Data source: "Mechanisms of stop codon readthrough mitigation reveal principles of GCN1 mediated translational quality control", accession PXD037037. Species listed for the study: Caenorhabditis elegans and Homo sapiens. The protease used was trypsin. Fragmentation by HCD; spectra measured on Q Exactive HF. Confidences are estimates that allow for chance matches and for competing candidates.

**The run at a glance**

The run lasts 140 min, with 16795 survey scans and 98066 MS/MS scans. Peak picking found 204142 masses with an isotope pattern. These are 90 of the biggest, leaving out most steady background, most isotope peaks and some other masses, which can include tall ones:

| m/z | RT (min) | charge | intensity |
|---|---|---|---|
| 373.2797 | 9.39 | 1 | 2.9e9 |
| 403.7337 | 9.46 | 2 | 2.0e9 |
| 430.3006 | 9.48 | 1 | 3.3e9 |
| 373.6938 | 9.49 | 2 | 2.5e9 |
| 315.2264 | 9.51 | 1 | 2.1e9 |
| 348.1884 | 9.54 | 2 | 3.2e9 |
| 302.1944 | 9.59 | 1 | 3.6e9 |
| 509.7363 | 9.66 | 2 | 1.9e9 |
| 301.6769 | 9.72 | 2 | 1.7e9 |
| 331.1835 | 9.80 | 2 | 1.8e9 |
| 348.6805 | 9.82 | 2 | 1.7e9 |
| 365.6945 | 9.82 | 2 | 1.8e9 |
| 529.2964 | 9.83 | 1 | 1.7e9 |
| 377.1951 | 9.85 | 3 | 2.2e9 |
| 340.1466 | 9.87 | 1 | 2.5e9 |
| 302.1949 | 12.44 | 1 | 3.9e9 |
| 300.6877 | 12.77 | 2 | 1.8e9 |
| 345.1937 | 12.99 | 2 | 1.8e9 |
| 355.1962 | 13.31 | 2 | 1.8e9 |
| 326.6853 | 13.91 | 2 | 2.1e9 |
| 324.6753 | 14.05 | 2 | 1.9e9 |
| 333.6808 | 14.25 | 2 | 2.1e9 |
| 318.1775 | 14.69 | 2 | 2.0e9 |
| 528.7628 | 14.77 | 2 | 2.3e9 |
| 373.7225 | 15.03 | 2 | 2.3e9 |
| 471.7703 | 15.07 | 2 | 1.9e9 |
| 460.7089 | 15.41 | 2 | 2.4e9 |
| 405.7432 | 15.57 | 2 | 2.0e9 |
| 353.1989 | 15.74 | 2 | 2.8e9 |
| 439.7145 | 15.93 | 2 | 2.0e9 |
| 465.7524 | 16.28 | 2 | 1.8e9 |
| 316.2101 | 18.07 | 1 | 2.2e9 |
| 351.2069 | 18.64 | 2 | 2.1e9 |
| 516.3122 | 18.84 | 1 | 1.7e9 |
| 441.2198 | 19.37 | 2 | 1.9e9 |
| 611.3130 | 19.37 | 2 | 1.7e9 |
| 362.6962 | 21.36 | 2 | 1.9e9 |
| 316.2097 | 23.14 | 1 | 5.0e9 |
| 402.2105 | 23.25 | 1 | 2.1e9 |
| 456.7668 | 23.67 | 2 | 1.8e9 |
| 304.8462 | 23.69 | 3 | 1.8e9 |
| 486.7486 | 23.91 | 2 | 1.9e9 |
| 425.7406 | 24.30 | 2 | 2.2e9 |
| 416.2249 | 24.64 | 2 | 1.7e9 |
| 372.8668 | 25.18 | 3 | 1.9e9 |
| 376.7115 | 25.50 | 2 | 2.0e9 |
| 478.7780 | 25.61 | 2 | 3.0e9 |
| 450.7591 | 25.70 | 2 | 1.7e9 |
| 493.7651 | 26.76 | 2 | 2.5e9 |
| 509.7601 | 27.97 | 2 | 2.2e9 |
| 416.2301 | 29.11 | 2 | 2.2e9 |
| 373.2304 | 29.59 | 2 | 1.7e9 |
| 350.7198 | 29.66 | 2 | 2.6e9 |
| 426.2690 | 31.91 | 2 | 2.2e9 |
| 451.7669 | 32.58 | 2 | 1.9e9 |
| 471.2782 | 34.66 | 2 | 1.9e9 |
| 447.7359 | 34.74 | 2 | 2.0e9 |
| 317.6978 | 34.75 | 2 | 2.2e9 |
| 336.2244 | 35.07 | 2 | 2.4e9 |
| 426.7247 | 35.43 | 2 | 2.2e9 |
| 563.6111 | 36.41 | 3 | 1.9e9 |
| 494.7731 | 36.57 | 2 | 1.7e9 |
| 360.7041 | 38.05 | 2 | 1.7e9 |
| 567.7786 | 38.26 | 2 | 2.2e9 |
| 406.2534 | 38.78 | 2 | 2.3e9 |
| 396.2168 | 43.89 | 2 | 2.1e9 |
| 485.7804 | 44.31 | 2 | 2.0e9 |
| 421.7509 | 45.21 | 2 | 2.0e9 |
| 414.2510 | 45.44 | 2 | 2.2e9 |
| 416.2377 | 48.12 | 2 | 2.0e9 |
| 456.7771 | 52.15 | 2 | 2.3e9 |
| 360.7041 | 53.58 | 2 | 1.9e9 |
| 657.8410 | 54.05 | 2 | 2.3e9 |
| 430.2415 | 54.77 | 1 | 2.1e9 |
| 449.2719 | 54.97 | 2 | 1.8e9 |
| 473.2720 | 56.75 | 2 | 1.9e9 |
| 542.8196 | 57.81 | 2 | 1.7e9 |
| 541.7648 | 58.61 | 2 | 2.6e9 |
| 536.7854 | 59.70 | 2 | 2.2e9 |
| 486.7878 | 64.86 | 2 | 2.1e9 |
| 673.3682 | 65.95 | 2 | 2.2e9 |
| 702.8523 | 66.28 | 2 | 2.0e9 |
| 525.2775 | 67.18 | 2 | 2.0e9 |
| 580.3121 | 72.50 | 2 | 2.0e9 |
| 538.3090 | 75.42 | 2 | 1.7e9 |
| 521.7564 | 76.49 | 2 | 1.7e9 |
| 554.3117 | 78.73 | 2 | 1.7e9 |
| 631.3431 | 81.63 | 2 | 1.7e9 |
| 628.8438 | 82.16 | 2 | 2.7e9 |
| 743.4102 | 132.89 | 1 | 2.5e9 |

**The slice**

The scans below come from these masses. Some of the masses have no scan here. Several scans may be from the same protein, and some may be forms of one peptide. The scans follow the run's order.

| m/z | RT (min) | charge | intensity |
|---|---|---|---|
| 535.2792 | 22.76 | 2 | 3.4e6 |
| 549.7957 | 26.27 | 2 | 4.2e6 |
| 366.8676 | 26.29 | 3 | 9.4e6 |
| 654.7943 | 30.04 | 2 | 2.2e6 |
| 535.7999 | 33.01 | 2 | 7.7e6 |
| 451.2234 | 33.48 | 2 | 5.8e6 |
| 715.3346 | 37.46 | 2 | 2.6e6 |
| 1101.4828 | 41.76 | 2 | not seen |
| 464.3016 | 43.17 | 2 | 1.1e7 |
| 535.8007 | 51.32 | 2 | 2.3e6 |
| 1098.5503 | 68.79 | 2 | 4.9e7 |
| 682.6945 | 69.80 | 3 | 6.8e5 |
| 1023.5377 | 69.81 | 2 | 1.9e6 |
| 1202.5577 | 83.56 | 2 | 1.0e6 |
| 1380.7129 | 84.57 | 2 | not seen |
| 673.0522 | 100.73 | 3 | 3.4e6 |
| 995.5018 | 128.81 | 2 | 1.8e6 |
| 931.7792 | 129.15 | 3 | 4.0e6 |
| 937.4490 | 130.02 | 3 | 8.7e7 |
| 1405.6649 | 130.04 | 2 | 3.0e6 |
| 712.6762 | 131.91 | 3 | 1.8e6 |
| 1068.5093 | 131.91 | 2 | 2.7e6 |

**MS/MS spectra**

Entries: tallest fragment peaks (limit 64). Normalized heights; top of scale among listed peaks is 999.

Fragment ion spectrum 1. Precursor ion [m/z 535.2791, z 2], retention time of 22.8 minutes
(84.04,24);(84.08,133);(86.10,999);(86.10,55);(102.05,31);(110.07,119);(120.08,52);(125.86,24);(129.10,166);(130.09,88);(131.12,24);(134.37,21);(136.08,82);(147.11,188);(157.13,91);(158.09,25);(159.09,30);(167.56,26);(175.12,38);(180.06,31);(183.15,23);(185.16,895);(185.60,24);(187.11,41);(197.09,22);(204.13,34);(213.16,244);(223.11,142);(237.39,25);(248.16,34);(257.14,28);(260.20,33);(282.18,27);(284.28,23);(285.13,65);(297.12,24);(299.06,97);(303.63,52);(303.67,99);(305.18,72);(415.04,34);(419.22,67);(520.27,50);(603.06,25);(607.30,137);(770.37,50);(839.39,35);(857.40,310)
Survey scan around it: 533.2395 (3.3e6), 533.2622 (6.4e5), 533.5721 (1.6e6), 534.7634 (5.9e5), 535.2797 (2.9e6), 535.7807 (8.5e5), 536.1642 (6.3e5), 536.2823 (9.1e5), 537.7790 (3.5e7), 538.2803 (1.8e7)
Top candidate: LVSYSTNGTK (prob. 99%)
Source protein: NAD(+) hydrolase SARM1 (SARM1, Q6SZW1, Homo sapiens)
Peak labels:
84.08 immonium K-NH3
86.10 immonium L/I
129.10 y1-H2O
130.09 y1-NH3
136.08 immonium Y
147.11 y1
185.16 a2
187.11 internal-VS
213.16 b2
248.16 y2
282.18 b3-H2O
305.18 y3
419.22 y4
520.27 y5
607.30 y6
770.37 y7
839.39 y8-H2O
857.40 y8

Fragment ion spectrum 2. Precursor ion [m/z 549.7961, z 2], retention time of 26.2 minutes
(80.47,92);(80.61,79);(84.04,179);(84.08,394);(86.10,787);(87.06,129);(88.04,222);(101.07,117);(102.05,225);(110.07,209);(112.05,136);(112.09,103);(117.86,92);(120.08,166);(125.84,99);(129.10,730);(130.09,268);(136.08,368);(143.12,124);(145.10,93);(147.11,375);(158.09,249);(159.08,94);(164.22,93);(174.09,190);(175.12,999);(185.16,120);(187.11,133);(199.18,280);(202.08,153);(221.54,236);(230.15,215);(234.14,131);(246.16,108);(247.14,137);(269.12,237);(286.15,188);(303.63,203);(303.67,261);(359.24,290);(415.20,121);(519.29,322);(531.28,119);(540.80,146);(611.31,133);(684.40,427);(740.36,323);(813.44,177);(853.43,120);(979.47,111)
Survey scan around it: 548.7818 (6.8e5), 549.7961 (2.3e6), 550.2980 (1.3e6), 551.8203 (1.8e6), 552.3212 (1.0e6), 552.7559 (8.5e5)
Top candidate: EREPVELAR (prob. 99%)
Source protein: NAD(+) hydrolase SARM1 (SARM1, Q6SZW1, Homo sapiens)
Peak labels:
84.04 immonium E-H2O
86.10 immonium L/I
102.05 a1
112.09 immonium R-NH3
158.09 y1-NH3
175.12 y1
246.16 y2
269.12 b2-NH3
286.15 b2
359.24 y3
415.20 b3
540.80 parent-H2O++
611.31 b5
684.40 y6
740.36 b6
813.44 y7
853.43 b7

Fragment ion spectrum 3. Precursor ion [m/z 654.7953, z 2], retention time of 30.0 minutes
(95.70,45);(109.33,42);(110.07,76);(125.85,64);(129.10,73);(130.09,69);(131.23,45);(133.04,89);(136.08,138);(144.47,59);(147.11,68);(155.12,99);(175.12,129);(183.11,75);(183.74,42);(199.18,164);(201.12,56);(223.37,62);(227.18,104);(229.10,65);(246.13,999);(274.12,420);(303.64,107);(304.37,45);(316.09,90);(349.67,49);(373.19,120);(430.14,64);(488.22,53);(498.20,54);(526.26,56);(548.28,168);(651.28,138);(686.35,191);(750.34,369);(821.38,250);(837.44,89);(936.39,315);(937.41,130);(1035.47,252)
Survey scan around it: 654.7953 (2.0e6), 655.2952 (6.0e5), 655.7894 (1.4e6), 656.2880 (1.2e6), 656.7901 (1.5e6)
Top candidate: C(cam)LVDASDTSQGR (prob. 99%)
Source protein: NAD(+) hydrolase SARM1 (SARM1, Q6SZW1, Homo sapiens)
Peak labels:
133.04 a1
175.12 y1
246.13 a2
274.12 b2
373.19 b3
488.22 b4
548.28 y5
750.34 y7
821.38 y8
936.39 y9
1035.47 y10

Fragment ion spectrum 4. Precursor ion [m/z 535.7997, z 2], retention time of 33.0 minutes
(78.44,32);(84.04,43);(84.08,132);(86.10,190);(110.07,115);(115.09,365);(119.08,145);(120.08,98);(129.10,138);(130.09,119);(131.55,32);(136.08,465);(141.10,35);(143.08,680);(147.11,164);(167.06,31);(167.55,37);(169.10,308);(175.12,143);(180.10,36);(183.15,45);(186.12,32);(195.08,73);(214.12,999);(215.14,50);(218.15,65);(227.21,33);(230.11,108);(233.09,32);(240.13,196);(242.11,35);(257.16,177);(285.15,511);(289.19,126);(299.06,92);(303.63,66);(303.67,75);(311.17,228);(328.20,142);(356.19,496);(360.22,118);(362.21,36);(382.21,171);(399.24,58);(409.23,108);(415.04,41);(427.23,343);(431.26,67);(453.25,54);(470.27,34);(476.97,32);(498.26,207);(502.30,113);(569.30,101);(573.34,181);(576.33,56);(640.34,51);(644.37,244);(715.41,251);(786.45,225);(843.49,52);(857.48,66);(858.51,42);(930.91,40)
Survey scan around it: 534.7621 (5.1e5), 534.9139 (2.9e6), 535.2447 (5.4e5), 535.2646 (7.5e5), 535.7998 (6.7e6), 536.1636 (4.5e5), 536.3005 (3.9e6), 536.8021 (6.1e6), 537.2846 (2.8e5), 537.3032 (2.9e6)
Top candidate: unidentified

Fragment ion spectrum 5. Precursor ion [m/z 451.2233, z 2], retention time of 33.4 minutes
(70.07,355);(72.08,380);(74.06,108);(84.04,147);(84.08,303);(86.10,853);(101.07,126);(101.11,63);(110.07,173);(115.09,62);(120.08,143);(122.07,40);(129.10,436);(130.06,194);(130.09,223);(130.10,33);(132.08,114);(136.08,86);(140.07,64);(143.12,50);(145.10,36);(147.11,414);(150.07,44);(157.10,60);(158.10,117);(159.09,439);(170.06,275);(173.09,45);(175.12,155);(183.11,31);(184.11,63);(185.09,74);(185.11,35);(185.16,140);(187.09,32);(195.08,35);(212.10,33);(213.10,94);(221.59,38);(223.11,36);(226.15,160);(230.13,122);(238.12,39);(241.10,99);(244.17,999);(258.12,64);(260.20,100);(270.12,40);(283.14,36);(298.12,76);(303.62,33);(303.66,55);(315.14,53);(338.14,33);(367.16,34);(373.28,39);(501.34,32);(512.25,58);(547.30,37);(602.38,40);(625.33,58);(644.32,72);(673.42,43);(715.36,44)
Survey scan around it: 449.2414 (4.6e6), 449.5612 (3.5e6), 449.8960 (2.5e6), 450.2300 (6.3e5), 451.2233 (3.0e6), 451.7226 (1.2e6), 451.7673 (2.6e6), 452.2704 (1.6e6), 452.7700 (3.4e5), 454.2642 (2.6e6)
Top candidate: WAGVEDPK (prob. 98%)
Source protein: U3 small nucleolar ribonucleoprotein protein IMP4 (IMP4, Q96G21, Homo sapiens)
Peak labels:
70.07 immonium P
72.08 immonium V
84.04 immonium E-H2O
84.08 immonium K-NH3
101.11 immonium K
129.10 y1-H2O
130.09 y1-NH3
147.11 y1
159.09 immonium W
226.15 y2-H2O
230.13 a2
244.17 y2
258.12 b2
315.14 b3
644.32 y6
715.36 y7
Likely interfering peptide: QTATQLLK (2+), giving y2 260.20, y3 373.28, y4 501.34, y5 602.38, y6 673.42

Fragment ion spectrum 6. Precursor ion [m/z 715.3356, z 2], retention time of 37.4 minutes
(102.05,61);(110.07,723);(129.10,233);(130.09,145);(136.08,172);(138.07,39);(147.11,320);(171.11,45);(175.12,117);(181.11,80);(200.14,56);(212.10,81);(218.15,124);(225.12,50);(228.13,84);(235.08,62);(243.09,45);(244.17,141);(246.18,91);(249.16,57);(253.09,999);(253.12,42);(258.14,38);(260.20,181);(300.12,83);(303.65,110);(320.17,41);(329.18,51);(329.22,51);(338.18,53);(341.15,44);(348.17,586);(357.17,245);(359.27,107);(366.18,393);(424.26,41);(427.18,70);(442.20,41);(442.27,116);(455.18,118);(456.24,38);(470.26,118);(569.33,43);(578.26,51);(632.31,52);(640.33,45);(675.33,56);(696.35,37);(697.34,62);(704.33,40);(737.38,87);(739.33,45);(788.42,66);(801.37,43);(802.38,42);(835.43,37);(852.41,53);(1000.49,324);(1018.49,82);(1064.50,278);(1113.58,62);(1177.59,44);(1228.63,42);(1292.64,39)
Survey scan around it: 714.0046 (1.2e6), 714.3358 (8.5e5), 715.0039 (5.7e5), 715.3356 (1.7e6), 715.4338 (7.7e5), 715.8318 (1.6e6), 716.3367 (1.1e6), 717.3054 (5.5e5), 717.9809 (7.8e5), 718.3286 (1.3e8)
Top candidate: HDIPDLGTM(ox)SEAK (prob. 99%)
Source protein: U3 small nucleolar ribonucleoprotein protein IMP4 (IMP4, Q96G21, Homo sapiens)
Peak labels:
102.05 immonium E
110.07 immonium H
129.10 y1-H2O
130.09 y1-NH3
147.11 y1
171.11 internal-LG
200.14 y2-H2O
218.15 y2
235.08 b2-H2O
253.09 b2
329.18 y3-H2O
338.18 a3
348.17 b3-H2O
366.18 b3
578.26 b5
675.33 y7-CH4SO
739.33 y7
852.41 y8
1000.49 y10-CH4SO
1064.50 y10
1113.58 y11-CH4SO
1177.59 y11

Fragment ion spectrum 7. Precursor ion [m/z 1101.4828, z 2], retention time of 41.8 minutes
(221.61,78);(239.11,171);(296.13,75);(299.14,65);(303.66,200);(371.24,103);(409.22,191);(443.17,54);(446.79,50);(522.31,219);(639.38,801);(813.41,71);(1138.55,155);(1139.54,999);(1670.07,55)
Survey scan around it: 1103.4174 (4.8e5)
Top candidate: none found

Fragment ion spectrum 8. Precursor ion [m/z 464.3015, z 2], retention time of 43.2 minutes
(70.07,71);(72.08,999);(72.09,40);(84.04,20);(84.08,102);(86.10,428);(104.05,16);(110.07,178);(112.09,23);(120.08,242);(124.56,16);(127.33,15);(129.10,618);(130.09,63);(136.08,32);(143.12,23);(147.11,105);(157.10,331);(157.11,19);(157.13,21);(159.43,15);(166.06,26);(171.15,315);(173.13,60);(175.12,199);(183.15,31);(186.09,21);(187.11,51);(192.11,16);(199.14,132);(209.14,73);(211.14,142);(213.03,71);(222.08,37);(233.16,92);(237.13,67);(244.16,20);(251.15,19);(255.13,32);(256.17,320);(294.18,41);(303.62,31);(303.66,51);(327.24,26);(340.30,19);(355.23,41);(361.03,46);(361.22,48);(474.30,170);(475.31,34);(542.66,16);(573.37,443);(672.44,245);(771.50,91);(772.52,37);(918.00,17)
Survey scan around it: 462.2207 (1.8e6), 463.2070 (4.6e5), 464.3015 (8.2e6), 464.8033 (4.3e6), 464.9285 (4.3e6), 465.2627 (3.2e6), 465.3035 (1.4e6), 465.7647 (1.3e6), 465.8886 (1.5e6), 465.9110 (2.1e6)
Top candidate: not identified

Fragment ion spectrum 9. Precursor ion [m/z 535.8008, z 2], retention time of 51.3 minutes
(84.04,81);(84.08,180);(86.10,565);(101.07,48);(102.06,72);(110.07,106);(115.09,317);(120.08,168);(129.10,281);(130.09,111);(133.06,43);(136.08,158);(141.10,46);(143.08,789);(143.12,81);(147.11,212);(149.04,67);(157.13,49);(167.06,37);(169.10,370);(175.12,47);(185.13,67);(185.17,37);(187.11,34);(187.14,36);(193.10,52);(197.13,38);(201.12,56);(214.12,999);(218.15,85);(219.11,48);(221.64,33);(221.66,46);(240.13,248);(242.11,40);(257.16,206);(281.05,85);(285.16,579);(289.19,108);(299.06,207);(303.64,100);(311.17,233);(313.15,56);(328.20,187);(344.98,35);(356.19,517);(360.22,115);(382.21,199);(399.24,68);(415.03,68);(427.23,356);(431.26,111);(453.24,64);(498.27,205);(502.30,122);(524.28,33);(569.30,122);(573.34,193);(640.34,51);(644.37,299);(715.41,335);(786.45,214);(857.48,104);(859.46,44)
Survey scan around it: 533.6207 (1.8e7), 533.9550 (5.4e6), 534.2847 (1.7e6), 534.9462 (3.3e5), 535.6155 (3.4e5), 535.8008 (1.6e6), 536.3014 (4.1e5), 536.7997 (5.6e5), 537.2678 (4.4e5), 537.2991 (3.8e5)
Top candidate: unknown

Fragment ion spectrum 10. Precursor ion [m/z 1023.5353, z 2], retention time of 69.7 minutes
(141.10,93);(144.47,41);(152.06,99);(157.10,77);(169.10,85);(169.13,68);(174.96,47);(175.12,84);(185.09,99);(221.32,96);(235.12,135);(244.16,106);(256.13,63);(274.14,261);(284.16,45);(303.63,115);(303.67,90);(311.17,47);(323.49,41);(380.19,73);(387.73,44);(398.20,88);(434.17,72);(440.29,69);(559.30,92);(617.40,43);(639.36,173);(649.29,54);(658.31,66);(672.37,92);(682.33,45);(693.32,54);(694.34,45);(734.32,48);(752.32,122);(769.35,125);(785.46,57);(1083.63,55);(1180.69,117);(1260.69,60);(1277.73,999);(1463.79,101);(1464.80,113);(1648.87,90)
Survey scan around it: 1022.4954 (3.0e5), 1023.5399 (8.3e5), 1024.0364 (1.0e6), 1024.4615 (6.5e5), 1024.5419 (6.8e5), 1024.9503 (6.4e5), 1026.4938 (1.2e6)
Top candidate: SPVNGGAGEPPGQLLLQQQR (prob. 99%)
Source protein: Tubulin polyglutamylase complex subunit 1 (TPGS1, Q6ZTW0, Homo sapiens)
Peak labels:
157.10 a2
175.12 y1
185.09 b2
284.16 b3
311.17 internal-PVN
380.19 b4-H2O
398.20 b4
559.30 y4
639.36 y11++
672.37 y5
752.32 b9-NH3
769.35 b9
785.46 y6
1083.63 y9
1180.69 y10
1260.69 y11-NH3
1277.73 y11
1463.79 y13
1464.80 y13 13C
1648.87 y16

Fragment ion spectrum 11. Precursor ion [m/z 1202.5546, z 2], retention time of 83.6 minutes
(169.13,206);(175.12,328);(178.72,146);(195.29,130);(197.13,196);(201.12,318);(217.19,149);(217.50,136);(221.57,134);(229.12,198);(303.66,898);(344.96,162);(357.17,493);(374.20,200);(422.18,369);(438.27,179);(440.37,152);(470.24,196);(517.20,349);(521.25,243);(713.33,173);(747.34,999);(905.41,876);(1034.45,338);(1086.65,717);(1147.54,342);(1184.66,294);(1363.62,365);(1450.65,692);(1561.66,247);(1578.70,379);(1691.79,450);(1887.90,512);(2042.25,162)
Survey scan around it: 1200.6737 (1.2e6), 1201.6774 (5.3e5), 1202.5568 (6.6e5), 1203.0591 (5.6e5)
Top candidate: DLQC(cam)PVLQSSELEGTPEVSC(cam)R (prob. 99%)
Source protein: Ribonuclease P protein subunit p40 (RPP40, O75818, Homo sapiens)
Peak labels:
169.13 internal-PV-CO
175.12 y1
197.13 internal-PV
201.12 a2
229.12 b2
422.18 y3
438.27 internal-PVLQ
470.24 internal-C(cam)PVL
517.20 b4
521.25 y4
713.33 b6
747.34 y6
905.41 y8
1034.45 y9
1147.54 y10
1363.62 y12
1450.65 y13
1561.66 y14-NH3
1578.70 y14
1691.79 y15
1887.90 y17

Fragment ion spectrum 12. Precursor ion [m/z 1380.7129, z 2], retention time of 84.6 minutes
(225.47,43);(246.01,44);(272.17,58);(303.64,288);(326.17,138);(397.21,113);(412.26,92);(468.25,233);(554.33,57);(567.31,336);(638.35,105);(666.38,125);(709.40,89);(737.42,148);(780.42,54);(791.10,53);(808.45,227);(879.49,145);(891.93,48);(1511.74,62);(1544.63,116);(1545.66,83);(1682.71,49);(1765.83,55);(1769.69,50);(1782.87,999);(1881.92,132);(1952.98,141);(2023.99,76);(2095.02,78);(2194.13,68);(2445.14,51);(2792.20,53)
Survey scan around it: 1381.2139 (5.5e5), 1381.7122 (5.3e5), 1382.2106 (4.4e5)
Top candidate: PVEAAVVAAAVPSSGSGVGGGGTAGPGTGGLPR (prob. 90%)
Source protein: Mitochondrial import receptor subunit TOM70 (TOMM70, O94826, Homo sapiens)
Peak labels:
272.17 y2
326.17 b3
397.21 b4
468.25 b5
567.31 b6
666.38 b7
737.42 b8
808.45 b9
879.49 b10
891.93 y22++
1511.74 y19
1765.83 y22-NH3
1782.87 y22
1881.92 y23
1952.98 y24
2023.99 y25
2095.02 y26
2194.13 y27

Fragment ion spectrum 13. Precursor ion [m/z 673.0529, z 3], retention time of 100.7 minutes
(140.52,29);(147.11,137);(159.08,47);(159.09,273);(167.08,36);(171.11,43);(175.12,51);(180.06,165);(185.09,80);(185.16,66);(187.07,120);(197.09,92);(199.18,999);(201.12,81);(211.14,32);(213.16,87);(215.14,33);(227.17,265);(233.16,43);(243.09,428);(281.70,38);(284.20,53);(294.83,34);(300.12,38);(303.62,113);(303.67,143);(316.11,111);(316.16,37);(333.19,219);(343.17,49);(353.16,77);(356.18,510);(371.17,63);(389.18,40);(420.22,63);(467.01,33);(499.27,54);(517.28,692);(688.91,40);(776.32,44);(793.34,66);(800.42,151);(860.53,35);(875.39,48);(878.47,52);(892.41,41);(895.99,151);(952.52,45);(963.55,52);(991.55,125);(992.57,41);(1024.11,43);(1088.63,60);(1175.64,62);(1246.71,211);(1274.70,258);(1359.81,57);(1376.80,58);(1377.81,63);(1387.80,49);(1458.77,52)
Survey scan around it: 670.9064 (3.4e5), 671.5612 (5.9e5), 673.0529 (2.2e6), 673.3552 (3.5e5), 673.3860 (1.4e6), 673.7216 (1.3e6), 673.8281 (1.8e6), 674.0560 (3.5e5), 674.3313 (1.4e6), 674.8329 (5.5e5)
Top candidate: LLGEEVPRPILPSVPSWK (prob. 99%)
Source protein: NAD(+) hydrolase SARM1 (SARM1, Q6SZW1, Homo sapiens)
Peak labels:
147.11 y1
159.08 internal-GE-CO
159.09 immonium W
167.08 internal-PS-H2O
171.11 internal-LG
185.09 internal-PS
187.07 internal-GE
199.18 a2
211.14 internal-PI
227.17 b2
284.20 b3
316.11 internal-GEE
316.16 y2-NH3
333.19 y2
353.16 internal-PSW-H2O
371.17 internal-PSW
420.22 y3
499.27 y4-H2O
517.28 y4
688.91 y12++
800.42 y7
895.99 y16++
991.55 b9
1376.80 y12
1377.81 y12 13C

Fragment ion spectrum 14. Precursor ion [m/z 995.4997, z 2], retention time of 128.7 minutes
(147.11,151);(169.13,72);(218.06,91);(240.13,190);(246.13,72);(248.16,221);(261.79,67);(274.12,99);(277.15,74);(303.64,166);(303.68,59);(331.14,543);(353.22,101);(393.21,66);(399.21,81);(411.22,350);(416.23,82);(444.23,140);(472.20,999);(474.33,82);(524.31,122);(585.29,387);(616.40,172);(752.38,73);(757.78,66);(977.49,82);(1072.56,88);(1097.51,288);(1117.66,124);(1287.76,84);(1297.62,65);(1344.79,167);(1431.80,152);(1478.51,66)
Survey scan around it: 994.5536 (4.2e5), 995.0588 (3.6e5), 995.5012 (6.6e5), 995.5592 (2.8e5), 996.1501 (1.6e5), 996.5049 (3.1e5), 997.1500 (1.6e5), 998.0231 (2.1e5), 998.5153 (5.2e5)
Top candidate: unknown

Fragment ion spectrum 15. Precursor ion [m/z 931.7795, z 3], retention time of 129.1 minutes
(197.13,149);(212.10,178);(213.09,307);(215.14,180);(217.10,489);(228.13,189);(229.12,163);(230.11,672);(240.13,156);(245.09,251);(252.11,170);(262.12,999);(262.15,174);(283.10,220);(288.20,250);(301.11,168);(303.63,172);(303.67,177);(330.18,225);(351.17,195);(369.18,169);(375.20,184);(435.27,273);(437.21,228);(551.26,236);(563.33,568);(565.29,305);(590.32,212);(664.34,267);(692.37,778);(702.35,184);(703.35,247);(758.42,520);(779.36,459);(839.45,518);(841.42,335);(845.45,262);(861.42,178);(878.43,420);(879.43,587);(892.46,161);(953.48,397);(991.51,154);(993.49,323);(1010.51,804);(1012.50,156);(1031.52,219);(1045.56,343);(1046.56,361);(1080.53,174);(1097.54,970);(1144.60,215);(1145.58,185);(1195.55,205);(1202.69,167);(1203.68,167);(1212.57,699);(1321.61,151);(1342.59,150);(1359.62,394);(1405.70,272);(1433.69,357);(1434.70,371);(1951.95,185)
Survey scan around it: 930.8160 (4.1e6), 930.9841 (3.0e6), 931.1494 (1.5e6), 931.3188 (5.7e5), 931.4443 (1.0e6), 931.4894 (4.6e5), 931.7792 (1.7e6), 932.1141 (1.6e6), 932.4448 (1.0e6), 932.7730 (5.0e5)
Top candidate: unknown

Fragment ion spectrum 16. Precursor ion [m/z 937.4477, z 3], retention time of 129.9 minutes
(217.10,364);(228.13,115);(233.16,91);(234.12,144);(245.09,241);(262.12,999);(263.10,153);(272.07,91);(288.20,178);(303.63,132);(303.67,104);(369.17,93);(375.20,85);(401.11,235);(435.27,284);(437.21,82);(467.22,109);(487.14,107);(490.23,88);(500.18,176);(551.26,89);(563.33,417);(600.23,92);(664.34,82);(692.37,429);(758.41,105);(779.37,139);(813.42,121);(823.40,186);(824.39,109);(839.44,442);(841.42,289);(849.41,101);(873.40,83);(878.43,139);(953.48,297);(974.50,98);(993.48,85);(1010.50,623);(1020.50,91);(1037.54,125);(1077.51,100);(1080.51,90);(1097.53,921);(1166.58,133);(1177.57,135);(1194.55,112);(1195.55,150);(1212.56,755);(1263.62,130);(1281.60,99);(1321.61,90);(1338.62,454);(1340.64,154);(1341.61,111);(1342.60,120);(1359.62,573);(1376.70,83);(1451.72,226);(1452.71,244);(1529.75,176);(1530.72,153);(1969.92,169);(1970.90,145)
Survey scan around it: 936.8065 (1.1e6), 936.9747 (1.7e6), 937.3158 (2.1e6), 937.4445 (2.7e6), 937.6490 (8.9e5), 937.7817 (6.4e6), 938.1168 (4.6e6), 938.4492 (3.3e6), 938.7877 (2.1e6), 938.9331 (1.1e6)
Top candidate: FNLDLTHPVEDGIFDSGNFEQFLR (prob. 99%)
Source protein: Ribosomal protein eL22-like (RPL22L1, Q6P5R6, Homo sapiens)
Peak labels:
228.13 internal-NL
234.12 a2
245.09 b2-NH3
262.12 b2
263.10 internal-FD
288.20 y2
375.20 b3
435.27 y3
467.22 internal-DLTH
490.23 b4
563.33 y4
692.37 y5
813.42 a7
823.40 b7-H2O
824.39 b7-NH3
839.44 y6
841.42 b7
953.48 y7
993.48 y8-NH3
1010.50 y8
1020.50 b9-NH3
1037.54 b9
1080.51 y9-NH3
1097.53 y9
1166.58 b10
1194.55 y10-H2O
1195.55 y10-NH3
1212.56 y10
1281.60 b11
1321.61 b12-NH3
1338.62 b12
1341.61 y11-H2O
1342.60 y11-NH3
1359.62 y11
1451.72 b13
1529.75 y13
1969.92 y17

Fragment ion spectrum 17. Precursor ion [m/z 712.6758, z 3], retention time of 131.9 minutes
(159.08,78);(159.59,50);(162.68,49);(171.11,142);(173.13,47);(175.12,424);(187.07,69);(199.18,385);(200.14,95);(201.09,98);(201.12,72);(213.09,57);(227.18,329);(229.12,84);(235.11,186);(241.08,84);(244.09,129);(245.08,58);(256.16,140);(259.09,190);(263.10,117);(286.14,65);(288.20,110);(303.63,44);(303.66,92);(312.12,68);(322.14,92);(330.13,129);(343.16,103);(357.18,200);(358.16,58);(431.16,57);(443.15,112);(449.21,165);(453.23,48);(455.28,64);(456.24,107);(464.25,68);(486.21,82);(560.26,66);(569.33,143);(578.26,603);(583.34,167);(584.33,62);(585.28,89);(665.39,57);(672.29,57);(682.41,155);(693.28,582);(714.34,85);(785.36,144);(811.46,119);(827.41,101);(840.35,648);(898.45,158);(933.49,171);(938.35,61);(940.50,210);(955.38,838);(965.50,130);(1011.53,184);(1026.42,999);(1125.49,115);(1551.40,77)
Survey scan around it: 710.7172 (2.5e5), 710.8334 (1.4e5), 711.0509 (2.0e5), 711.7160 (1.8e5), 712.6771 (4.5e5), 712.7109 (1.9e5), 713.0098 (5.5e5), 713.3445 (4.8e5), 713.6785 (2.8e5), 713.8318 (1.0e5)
Top candidate: not identified

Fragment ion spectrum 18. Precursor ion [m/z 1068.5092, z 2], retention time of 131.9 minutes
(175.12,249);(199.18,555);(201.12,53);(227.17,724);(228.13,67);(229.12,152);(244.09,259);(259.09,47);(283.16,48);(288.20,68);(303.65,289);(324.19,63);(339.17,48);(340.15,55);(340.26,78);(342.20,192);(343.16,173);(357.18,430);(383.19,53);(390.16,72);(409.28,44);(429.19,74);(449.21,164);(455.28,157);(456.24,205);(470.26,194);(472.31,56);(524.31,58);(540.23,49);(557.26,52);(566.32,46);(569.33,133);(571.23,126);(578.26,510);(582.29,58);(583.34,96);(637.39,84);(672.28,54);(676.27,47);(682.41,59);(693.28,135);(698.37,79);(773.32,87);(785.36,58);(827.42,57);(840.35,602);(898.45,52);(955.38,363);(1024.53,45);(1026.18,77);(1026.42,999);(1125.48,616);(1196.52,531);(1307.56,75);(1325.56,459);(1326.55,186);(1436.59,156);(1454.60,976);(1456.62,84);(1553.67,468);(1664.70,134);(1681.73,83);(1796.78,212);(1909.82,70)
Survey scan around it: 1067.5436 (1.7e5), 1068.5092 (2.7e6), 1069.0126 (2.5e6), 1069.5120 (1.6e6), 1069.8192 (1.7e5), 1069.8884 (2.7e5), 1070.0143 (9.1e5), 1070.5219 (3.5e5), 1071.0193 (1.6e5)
Top candidate: none found

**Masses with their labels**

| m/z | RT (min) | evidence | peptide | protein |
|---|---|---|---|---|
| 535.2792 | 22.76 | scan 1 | LVSYSTNGTK | SARM1 |
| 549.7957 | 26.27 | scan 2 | EREPVELAR | SARM1 |
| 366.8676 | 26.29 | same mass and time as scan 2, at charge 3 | EREPVELAR | SARM1 |
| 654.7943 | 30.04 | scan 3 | C(cam)LVDASDTSQGR | SARM1 |
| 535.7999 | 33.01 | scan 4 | unlabelled | - |
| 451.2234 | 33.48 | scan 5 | WAGVEDPK | IMP4 |
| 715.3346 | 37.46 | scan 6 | HDIPDLGTM(ox)SEAK | IMP4 |
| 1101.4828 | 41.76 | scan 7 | unlabelled | - |
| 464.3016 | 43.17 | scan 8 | unlabelled | - |
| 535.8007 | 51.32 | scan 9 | unlabelled | - |
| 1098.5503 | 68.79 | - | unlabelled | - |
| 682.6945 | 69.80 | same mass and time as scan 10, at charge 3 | SPVNGGAGEPPGQLLLQQQR | TPGS1 |
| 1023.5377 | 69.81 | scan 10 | SPVNGGAGEPPGQLLLQQQR | TPGS1 |
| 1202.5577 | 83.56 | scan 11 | DLQC(cam)PVLQSSELEGTPEVSC(cam)R | RPP40 |
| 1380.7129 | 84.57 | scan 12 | PVEAAVVAAAVPSSGSGVGGGGTAGPGTGGLPR | TOMM70 |
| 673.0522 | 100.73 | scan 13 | LLGEEVPRPILPSVPSWK | SARM1 |
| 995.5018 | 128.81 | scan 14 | unlabelled | - |
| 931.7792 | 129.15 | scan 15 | unlabelled | - |
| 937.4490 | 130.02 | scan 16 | FNLDLTHPVEDGIFDSGNFEQFLR | RPL22L1 |
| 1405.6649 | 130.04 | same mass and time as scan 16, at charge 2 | FNLDLTHPVEDGIFDSGNFEQFLR | RPL22L1 |
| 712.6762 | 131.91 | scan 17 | unlabelled | - |
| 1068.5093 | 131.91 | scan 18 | unlabelled | - |

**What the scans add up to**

- Scans 1, 2, 3 and 13: 4 peptides of NAD(+) hydrolase SARM1 (SARM1, Q6SZW1, Homo sapiens). These scans cover residues 174-182, 311-322, 377-386 and 396-413 of its 724 residues.
- Scans 5 and 6: 2 peptides of U3 small nucleolar ribonucleoprotein protein IMP4 (IMP4, Q96G21, Homo sapiens). These scans cover residues 77-84 and 171-183 of its 291 residues.